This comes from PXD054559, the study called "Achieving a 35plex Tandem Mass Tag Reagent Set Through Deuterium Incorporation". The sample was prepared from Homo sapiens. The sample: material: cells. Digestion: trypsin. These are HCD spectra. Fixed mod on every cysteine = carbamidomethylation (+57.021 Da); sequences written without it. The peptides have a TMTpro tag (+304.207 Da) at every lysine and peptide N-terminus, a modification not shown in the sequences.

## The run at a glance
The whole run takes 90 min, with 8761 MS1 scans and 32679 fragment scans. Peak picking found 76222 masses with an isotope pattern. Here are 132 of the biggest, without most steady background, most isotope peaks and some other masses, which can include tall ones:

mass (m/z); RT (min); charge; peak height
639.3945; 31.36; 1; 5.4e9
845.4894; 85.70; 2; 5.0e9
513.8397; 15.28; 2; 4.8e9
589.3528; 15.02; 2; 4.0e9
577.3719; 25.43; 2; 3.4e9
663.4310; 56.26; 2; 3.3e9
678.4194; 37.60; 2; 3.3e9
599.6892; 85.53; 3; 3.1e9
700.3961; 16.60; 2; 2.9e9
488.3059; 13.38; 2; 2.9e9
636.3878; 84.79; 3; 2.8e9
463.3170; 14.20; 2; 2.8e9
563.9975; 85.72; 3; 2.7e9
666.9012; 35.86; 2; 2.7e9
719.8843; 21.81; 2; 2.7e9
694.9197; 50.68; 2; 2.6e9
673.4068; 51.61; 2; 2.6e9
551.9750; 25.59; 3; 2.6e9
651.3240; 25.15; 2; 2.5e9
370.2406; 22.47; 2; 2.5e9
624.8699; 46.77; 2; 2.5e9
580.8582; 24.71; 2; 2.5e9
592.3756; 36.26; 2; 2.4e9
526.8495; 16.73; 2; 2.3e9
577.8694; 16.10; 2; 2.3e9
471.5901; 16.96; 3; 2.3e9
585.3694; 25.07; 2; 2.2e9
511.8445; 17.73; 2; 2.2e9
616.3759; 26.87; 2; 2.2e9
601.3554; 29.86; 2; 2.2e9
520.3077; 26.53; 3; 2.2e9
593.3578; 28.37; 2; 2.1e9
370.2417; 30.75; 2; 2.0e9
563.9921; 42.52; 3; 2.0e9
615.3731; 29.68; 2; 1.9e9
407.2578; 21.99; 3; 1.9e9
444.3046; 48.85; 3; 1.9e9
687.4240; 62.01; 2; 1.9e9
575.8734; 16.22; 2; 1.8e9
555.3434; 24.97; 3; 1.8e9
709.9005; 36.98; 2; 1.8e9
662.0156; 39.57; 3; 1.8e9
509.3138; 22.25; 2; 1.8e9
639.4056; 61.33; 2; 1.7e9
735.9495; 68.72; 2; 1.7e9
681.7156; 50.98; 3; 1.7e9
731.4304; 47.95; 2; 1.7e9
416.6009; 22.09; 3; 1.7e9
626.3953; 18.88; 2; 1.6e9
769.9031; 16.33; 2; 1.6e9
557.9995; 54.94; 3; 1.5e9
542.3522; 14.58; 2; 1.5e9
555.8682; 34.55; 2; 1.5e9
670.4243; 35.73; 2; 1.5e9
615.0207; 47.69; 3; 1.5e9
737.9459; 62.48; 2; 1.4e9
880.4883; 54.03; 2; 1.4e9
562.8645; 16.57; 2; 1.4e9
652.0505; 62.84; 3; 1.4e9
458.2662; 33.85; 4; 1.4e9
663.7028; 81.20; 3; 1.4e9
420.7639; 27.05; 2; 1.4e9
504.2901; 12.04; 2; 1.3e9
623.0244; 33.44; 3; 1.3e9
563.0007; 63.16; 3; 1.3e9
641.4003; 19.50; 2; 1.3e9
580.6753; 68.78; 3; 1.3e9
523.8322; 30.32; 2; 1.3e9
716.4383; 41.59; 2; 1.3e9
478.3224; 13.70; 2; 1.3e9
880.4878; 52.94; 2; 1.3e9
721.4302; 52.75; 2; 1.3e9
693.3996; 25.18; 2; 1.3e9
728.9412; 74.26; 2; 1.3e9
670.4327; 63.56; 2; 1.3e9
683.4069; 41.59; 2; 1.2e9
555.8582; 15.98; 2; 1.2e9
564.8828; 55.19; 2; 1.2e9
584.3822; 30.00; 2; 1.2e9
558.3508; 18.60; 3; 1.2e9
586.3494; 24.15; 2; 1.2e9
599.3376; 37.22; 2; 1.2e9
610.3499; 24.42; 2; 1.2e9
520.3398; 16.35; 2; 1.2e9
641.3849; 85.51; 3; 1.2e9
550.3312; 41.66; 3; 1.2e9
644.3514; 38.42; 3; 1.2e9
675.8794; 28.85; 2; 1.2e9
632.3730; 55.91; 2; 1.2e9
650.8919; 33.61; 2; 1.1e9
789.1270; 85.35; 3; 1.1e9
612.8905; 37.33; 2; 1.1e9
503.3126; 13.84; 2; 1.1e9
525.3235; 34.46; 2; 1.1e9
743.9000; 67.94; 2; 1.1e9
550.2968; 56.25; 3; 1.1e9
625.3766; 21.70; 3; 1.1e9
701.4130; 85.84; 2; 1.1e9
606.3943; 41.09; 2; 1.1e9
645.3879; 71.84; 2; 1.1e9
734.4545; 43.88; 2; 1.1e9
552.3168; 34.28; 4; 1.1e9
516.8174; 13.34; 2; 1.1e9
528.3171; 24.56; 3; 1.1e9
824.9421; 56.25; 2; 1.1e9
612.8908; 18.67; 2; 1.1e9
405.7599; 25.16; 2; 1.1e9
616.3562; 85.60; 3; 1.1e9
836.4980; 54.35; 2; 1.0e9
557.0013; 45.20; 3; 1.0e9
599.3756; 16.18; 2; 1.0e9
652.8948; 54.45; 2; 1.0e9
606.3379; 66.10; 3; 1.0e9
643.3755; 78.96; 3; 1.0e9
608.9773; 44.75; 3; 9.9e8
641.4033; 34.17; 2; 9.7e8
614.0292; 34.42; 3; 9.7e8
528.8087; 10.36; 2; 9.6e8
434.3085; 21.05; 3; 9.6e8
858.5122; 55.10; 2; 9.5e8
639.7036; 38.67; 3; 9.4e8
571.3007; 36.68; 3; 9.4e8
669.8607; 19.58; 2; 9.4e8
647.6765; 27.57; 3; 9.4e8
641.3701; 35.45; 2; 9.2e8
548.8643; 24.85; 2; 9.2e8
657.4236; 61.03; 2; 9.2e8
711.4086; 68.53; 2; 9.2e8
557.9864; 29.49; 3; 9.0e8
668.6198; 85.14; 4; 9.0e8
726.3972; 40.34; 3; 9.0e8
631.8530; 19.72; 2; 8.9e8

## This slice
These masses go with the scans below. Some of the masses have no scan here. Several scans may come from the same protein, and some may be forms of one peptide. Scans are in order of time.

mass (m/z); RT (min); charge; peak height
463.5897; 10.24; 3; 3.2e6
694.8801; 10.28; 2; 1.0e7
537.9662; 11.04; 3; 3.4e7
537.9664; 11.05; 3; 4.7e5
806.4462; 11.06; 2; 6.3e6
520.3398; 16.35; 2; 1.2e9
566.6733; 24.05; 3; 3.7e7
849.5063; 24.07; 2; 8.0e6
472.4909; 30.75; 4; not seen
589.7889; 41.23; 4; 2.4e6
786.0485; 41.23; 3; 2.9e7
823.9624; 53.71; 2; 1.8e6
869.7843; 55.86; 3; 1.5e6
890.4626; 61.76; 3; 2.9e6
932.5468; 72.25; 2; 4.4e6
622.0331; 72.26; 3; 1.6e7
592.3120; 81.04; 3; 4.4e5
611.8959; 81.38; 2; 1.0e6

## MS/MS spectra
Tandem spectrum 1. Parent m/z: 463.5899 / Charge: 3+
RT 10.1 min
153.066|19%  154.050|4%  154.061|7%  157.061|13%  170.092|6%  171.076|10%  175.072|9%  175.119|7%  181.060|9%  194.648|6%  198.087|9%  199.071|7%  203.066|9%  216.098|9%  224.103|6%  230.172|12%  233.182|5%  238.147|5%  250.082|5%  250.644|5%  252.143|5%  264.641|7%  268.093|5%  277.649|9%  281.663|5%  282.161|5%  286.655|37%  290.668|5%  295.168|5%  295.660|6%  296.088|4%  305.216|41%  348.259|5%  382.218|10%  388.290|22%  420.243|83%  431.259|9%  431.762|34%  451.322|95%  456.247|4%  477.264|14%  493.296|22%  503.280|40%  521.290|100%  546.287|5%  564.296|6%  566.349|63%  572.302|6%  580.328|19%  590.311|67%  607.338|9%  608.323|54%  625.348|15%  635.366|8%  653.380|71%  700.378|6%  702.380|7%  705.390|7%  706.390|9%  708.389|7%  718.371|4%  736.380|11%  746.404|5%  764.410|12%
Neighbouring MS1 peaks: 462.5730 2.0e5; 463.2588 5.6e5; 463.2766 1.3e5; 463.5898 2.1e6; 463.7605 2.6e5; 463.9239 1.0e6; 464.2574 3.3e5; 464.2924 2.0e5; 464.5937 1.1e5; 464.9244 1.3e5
Sequences that fit:
1. DTSQSDK | almost certain
Peaks accounted for: [(175.07, "internal SD-CO"), (198.09, "internal SQ-H2O"), (203.07, "internal SD"), (216.10, "internal SQ"), (305.22, "cleaved tag"), (382.22, "y4-H2O++"), (420.24, "b1"), (451.32, "y1"), (493.30, "a2"), (503.28, "b2-H2O"), (521.29, "b2"), (566.35, "y2"), (580.33, "a3"), (590.31, "b3-H2O"), (608.32, "b3"), (635.37, "y3-H2O"), (653.38, "y3"), (708.39, "a4"), (718.37, "b4-H2O"), (736.38, "b4"), (764.41, "y4-NH3")]

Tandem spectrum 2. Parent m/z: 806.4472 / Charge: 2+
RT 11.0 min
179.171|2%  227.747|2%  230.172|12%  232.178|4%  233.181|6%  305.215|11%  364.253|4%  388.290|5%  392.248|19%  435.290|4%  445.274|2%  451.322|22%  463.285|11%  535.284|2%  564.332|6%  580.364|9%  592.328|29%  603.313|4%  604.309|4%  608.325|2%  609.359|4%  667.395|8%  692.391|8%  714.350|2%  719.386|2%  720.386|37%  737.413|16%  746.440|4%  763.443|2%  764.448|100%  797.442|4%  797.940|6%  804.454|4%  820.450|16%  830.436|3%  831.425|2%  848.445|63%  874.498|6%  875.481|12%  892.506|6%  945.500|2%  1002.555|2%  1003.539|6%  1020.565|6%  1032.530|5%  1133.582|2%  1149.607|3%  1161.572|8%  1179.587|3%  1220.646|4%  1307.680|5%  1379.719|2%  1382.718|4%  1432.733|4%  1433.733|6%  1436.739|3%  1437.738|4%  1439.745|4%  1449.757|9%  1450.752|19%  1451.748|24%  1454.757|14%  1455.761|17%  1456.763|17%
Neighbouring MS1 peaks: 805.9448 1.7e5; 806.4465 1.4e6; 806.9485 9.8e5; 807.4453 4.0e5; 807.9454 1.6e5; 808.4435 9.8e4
Sequences that fit:
1. SAEQQPSEK | almost certain
Peaks accounted for: [(305.22, "cleaved tag"), (364.25, "a1"), (392.25, "b1"), (435.29, "a2"), (445.27, "b2-H2O"), (451.32, "y1"), (463.29, "b2"), (564.33, "a3"), (580.36, "y2"), (592.33, "b3"), (667.40, "y3"), (692.39, "a4"), (720.39, "b4"), (746.44, "y4-H2O"), (764.45, "y4"), (797.44, "p-H2O++"), (797.94, "p-NH3++"), (820.45, "a5"), (830.44, "b5-H2O"), (831.43, "b5-NH3"), (848.45, "b5"), (874.50, "y5-H2O"), (875.48, "y5-NH3"), (892.51, "y5"), (945.50, "b6"), (1002.56, "y6-H2O"), (1003.54, "y6-NH3"), (1020.57, "y6"), (1032.53, "b7"), (1133.58, "a8"), (1149.61, "y7"), (1161.57, "b8"), (1220.65, "y8")]

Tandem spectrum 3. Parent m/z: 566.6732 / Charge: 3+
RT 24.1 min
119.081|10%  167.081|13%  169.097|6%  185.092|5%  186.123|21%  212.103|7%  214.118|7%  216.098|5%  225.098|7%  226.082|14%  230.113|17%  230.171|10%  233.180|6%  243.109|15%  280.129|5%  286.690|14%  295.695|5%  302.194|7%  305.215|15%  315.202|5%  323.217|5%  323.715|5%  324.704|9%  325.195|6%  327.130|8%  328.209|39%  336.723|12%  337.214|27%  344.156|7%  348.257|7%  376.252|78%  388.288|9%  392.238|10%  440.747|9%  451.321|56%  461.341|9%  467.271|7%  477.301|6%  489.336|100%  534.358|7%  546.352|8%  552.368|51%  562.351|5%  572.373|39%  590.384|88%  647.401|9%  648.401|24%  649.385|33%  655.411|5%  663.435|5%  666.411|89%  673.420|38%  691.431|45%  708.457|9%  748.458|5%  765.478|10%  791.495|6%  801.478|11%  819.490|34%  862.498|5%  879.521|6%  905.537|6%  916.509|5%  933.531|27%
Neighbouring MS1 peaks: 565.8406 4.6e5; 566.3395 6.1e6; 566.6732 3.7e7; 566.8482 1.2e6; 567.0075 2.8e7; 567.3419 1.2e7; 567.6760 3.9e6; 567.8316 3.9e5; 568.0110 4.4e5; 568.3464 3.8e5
Sequences that fit:
1. AITTQNVNTK | almost certain
Peaks accounted for: [(186.12, "internal NV-CO"), (212.10, "internal TQ-H2O"), (214.12, "internal NV"), (216.10, "internal NT"), (230.11, "internal TQ"), (243.11, "internal QN"), (305.22, "cleaved tag"), (324.70, "y3-H2O++"), (325.20, "y3-NH3++"), (344.16, "internal TQN"), (348.26, "a1"), (376.25, "b1"), (451.32, "y1"), (461.34, "a2"), (489.34, "b2"), (534.36, "y2-H2O"), (552.37, "y2"), (572.37, "b3-H2O"), (590.38, "b3"), (648.40, "y3-H2O"), (649.39, "y3-NH3"), (663.44, "a4"), (666.41, "y3"), (673.42, "b4-H2O"), (691.43, "b4"), (748.46, "y4-NH3"), (765.48, "y4"), (791.50, "a5"), (801.48, "b5-H2O"), (819.49, "b5"), (862.50, "y5-NH3"), (879.52, "y5"), (905.54, "a6"), (916.51, "b6-NH3"), (933.53, "b6")]

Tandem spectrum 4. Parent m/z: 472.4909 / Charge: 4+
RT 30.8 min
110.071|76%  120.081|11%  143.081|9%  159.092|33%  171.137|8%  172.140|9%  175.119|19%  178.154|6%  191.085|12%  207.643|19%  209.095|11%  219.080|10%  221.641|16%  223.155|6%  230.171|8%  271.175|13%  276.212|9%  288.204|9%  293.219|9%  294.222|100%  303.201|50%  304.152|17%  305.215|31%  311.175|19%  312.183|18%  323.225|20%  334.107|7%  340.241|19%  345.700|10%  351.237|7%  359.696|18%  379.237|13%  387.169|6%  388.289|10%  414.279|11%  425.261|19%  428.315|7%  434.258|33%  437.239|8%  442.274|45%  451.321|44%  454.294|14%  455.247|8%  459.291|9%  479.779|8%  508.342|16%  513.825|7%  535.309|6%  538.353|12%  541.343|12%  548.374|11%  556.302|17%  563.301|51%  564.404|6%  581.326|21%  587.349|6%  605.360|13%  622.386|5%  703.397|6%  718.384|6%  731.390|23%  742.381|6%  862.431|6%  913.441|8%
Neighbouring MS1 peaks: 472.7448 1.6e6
Sequences that fit:
1. HVMSNTGNWMHIR | almost certain
Peaks accounted for: [(110.07, "imm H"), (159.09, "imm W"), (175.12, "y1"), (221.64, "b1++"), (271.18, "b2++"), (288.20, "y2"), (305.22, "cleaved tag"), (414.28, "a1"), (425.26, "y3"), (437.24, "b5++"), (442.27, "b1"), (541.34, "b2"), (556.30, "y4"), (742.38, "y5"), (913.44, "y7")]

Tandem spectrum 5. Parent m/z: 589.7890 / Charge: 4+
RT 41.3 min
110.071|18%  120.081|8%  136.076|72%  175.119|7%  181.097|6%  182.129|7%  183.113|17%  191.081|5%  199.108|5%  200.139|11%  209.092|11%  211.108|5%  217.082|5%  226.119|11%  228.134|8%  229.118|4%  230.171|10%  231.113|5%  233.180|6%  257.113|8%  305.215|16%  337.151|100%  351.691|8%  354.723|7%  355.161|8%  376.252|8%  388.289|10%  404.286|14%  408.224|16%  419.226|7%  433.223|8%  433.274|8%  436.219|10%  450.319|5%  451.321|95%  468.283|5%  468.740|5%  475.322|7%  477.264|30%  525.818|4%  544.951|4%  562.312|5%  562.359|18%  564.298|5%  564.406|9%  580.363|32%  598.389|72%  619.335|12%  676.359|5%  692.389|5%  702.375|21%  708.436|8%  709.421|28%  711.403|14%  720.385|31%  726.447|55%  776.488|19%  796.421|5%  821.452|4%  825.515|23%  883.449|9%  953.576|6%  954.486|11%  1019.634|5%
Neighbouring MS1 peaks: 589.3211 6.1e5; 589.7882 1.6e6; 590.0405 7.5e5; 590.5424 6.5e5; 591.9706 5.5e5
Sequences that fit:
1. AGEGTYALDSESCMEK | almost certain
Peaks accounted for: [(136.08, "imm Y"), (305.22, "cleaved tag"), (376.25, "b1"), (433.27, "b2"), (436.22, "y4++"), (451.32, "y1"), (562.31, "b3"), (562.36, "y2-H2O"), (580.36, "y2"), (619.34, "b4"), (692.39, "a5"), (702.38, "b5-H2O"), (711.40, "y3"), (720.39, "b5"), (883.45, "b6"), (954.49, "b7")]

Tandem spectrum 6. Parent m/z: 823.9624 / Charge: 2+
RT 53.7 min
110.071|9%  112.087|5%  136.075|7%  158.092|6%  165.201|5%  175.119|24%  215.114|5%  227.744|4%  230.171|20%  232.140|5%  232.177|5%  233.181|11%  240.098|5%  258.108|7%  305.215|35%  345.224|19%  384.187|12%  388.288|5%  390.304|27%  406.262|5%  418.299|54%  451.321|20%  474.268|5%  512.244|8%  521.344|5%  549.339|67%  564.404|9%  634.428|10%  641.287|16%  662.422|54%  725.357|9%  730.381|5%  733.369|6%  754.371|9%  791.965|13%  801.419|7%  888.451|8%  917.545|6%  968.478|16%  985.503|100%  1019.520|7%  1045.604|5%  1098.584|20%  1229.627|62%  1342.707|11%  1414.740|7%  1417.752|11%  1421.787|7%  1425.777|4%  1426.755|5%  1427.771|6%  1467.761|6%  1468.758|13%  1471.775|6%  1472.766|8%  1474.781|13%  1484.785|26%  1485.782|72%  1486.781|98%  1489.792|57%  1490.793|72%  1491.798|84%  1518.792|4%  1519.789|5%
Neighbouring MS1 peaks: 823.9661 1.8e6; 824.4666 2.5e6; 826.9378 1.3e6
Sequences that fit:
1. IMIPSAQQEIGR | almost certain
Peaks accounted for: [(112.09, "imm R-NH3"), (158.09, "y1-NH3"), (175.12, "y1"), (215.11, "y2-NH3"), (232.14, "y2"), (240.10, "internal QE-H2O"), (258.11, "internal QE"), (305.22, "cleaved tag"), (345.22, "y3"), (384.19, "internal PSAQ"), (390.30, "a1"), (418.30, "b1"), (474.27, "y4"), (512.24, "internal PSAQQ"), (521.34, "a2"), (549.34, "b2"), (634.43, "a3"), (641.29, "internal PSAQQE"), (662.42, "b3"), (730.38, "y6"), (801.42, "y7"), (888.45, "y8"), (917.55, "b6"), (968.48, "y9-NH3"), (985.50, "y9"), (1045.60, "b7"), (1098.58, "y10"), (1229.63, "y11")]

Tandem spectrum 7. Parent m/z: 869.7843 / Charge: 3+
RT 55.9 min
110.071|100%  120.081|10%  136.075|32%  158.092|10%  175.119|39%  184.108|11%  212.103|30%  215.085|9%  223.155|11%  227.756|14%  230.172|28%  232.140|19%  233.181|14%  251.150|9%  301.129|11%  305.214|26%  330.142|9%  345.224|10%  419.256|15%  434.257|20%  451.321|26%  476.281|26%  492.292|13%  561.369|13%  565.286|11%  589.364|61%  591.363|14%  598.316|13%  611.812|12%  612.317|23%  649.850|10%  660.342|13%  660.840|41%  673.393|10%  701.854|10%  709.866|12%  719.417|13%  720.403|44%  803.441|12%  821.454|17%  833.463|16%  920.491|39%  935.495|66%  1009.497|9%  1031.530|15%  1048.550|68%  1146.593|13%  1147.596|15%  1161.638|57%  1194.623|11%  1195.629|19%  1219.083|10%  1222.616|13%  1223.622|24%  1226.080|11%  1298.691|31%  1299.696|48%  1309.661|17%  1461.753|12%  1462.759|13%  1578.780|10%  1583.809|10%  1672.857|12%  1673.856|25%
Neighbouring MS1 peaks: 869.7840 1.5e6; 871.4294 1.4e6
Sequences that fit:
1. NGIMTNPNYHLQSNQVFLGR | almost certain
Peaks accounted for: [(110.07, "imm H"), (120.08, "imm F"), (136.08, "imm Y"), (158.09, "y1-NH3"), (175.12, "y1"), (184.11, "internal NP-CO"), (212.10, "internal NP"), (223.16, "internal HL-CO"), (232.14, "y2"), (251.15, "internal HL"), (301.13, "internal YH"), (305.21, "cleaved tag"), (330.14, "internal QSN"), (345.22, "y3"), (419.26, "b1"), (476.28, "b2"), (492.29, "y4"), (561.37, "a3"), (589.36, "b3"), (591.36, "y5"), (649.85, "y11++"), (719.42, "y6"), (720.40, "b4"), (803.44, "b5-H2O"), (821.45, "b5"), (833.46, "y7"), (920.49, "y8"), (935.50, "b6"), (1031.53, "y9-NH3"), (1048.55, "y9"), (1146.59, "b8"), (1147.60, "b8 iso1"), (1161.64, "y10"), (1298.69, "y11"), (1299.70, "y11 iso1"), (1309.66, "b9"), (1461.75, "y12"), (1462.76, "y12 iso1"), (1672.86, "y14")]

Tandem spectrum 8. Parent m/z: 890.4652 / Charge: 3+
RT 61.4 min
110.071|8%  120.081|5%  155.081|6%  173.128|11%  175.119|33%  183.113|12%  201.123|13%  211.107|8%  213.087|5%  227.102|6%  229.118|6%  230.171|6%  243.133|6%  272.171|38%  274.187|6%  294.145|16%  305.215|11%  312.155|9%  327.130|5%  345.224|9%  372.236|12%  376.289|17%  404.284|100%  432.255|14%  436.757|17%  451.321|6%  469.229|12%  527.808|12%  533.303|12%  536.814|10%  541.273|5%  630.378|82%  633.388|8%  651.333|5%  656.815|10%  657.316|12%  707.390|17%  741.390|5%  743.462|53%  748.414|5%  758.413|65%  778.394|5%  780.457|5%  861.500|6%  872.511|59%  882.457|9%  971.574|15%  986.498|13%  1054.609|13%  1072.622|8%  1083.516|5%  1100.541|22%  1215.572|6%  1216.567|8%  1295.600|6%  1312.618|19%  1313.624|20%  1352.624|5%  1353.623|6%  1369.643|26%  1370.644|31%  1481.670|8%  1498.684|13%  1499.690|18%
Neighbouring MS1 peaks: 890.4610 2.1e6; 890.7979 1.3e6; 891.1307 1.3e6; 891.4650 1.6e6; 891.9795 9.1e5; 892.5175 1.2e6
Sequences that fit:
1. VPEIEVTVEGPN[Deamidated]NNNPQTSAVR | almost certain
Peaks accounted for: [(155.08, "internal GP"), (173.13, "internal VT-CO"), (175.12, "y1"), (183.11, "internal VT-H2O"), (201.12, "internal VT"), (211.11, "internal EV-H2O"), (213.09, "internal PN[Deamidated]"), (227.10, "internal PE"), (229.12, "internal EV"), (243.13, "internal EI"), (274.19, "y2"), (305.22, "cleaved tag"), (327.13, "internal PN[Deamidated]N"), (345.22, "y3"), (376.29, "a1"), (404.28, "b1"), (432.26, "y4"), (469.23, "internal PEIE"), (533.30, "y5"), (630.38, "b3"), (656.82, "y12++"), (657.32, "y12++ iso1"), (741.39, "y7-NH3"), (743.46, "b4"), (758.41, "y7"), (872.51, "b5"), (971.57, "b6"), (986.50, "y9"), (1054.61, "b7-H2O"), (1072.62, "b7"), (1083.52, "y10-NH3"), (1100.54, "y10"), (1215.57, "y11"), (1216.57, "y11 iso1"), (1295.60, "y12-NH3"), (1312.62, "y12"), (1313.62, "y12 iso1"), (1352.62, "y13-NH3"), (1353.62, "y13-NH3 iso1"), (1369.64, "y13"), (1370.64, "y13 iso1"), (1481.67, "y14-NH3"), (1498.68, "y14"), (1499.69, "y14 iso1")]

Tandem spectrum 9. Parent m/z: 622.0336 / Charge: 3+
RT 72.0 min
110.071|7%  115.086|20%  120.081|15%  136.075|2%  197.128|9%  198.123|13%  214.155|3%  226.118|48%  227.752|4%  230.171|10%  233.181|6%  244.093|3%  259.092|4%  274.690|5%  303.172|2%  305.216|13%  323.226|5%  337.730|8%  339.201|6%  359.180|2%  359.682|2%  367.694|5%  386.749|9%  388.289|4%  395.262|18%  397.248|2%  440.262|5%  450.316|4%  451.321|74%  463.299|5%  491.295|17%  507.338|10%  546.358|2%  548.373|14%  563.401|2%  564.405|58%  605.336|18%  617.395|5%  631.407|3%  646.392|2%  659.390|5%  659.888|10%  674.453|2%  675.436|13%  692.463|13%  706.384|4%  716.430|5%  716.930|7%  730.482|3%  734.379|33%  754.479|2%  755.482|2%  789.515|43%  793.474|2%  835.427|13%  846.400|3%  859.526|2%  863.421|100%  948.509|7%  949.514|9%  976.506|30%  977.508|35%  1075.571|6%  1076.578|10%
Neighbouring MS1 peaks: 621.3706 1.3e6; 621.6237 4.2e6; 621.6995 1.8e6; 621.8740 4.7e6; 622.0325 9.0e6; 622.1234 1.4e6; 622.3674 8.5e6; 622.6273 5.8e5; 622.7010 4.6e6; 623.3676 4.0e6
Sequences that fit:
1. WNEEIVPQIK | almost certain
Peaks accounted for: [(197.13, "internal VP"), (198.12, "internal PQ-CO"), (226.12, "internal PQ"), (244.09, "internal NE"), (259.09, "internal EE"), (305.22, "cleaved tag"), (339.20, "internal PQI"), (386.75, "y4-NH3++"), (395.26, "y4++"), (451.32, "y1"), (463.30, "a1"), (491.30, "b1"), (564.41, "y2"), (605.34, "b2"), (674.45, "y3-H2O"), (675.44, "y3-NH3"), (692.46, "y3"), (706.38, "a3"), (734.38, "b3"), (789.52, "y4"), (835.43, "a4"), (846.40, "b4-NH3"), (863.42, "b4"), (948.51, "a5"), (976.51, "b5"), (977.51, "b5 iso1"), (1075.57, "b6")]

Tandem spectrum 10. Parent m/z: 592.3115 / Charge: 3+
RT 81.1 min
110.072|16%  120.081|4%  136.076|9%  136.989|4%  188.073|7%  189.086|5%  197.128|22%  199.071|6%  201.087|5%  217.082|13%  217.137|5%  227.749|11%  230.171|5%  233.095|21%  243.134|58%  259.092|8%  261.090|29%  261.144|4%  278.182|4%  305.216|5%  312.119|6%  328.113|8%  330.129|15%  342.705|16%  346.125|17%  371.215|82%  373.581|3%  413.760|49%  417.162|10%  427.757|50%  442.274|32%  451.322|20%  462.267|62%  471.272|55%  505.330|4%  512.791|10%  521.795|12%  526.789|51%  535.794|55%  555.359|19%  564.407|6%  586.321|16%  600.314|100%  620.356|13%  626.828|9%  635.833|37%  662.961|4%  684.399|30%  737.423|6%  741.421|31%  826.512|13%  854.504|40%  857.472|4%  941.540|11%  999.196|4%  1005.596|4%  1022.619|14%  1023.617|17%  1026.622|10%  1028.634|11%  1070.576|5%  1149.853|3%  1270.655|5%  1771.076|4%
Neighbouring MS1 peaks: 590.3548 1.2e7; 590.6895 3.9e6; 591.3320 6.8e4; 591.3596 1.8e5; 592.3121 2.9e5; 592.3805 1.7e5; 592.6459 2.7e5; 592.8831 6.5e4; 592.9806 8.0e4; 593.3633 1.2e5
Sequences that fit:
1. HLEGLSEEAIMEL | almost certain
Peaks accounted for: [(110.07, "imm H"), (189.09, "internal SE-CO"), (199.07, "internal SE-H2O"), (201.09, "internal EA"), (217.08, "internal SE"), (233.10, "internal ME-CO"), (243.13, "y2-H2O"), (259.09, "internal EE"), (261.09, "internal ME"), (261.14, "y2"), (278.18, "b2++"), (305.22, "cleaved tag"), (312.12, "internal EEA-H2O"), (328.11, "internal SEE-H2O"), (330.13, "internal EEA"), (342.71, "b3++"), (346.13, "internal SEE"), (371.22, "b4++"), (417.16, "internal SEEA"), (427.76, "b5++"), (442.27, "b1"), (462.27, "b6-H2O++"), (471.27, "b6++"), (526.79, "b7-H2O++"), (535.79, "b7++"), (555.36, "b2"), (600.31, "b8++"), (626.83, "b9-H2O++"), (635.83, "b9++"), (684.40, "b3"), (741.42, "b4"), (826.51, "a5"), (854.50, "b5"), (941.54, "b6"), (1070.58, "b7"), (1270.66, "b9")]

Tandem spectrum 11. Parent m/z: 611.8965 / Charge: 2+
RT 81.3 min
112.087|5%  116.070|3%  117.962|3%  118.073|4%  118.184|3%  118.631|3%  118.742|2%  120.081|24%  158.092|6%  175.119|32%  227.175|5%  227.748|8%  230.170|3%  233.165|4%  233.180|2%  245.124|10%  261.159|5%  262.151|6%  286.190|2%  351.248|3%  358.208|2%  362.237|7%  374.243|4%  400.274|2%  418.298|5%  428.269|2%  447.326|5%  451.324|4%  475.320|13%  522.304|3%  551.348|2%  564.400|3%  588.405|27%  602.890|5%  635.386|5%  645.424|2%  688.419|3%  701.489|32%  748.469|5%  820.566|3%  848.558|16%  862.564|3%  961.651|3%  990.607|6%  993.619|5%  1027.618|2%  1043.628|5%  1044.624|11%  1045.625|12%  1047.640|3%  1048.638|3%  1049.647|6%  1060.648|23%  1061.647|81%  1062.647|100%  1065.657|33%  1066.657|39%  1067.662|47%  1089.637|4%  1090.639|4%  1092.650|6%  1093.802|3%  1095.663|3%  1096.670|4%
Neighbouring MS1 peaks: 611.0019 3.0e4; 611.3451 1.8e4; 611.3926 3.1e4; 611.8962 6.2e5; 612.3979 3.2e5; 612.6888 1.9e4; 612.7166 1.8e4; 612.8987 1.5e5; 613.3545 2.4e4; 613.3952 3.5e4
Sequences that fit:
1. GIILFISR | almost certain
Peaks accounted for: [(112.09, "imm R-NH3"), (120.08, "imm F"), (158.09, "y1-NH3"), (175.12, "y1"), (245.12, "y2-NH3"), (262.15, "y2"), (358.21, "y3-NH3"), (362.24, "b1"), (374.24, "internal ILF"), (447.33, "a2"), (475.32, "b2"), (522.30, "y4"), (588.41, "b3"), (602.89, "p-H2O++"), (635.39, "y5"), (701.49, "b4"), (748.47, "y6"), (820.57, "a5"), (848.56, "b5")]

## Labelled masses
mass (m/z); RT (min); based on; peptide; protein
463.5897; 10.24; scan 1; DTSQSDK; CAST
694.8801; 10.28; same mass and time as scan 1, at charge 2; DTSQSDK; CAST
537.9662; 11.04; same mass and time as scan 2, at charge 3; SAEQQPSEK; CAST
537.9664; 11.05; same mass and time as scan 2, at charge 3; SAEQQPSEK; CAST
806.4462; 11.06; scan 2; SAEQQPSEK; CAST
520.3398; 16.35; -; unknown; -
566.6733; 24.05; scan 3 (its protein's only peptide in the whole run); AITTQNVNTK; SMAD3 (rests on one peptide)
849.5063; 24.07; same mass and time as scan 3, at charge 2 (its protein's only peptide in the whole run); AITTQNVNTK; SMAD3 (rests on one peptide)
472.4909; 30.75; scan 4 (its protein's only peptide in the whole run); HVMSNTGNWMHIR; NUP35 (rests on one peptide)
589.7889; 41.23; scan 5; AGEGTYALDSESCMEK; PES1
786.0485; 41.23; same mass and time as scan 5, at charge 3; AGEGTYALDSESCMEK; PES1
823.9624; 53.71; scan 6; IMIPSAQQEIGR; ANKRD50
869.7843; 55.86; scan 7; NGIMTNPNYHLQSNQVFLGR; ANKRD50
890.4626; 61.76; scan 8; VPEIEVTVEGPN[Deamidated]NNNPQTSAVR; GTF2I
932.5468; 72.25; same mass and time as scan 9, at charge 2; WNEEIVPQIK; PGAM1 (or a close relative)
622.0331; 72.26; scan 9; WNEEIVPQIK; PGAM1 (or a close relative)
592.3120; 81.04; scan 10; HLEGLSEEAIMEL; PGAM1
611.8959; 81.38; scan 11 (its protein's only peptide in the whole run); GIILFISR; MRPS2 (rests on one peptide)

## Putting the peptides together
- Scans 1 and 2: 2 peptides of Calpastatin (CAST, P20810). These scans cover residues 87-95 and 559-565 of its 708 residues.
- Scans 6 and 7: 2 peptides of Ankyrin repeat domain-containing protein 50 (ANKRD50, Q9ULJ7). These scans cover residues 1330-1341 and 1359-1378 of its 1429 residues.
- Scans 9 and 10: 2 peptides of Phosphoglycerate mutase 1 (PGAM1, P18669). These scans cover residues 167-176 and 196-208 of its 254 residues. 1 of the peptides could also come from a close relative.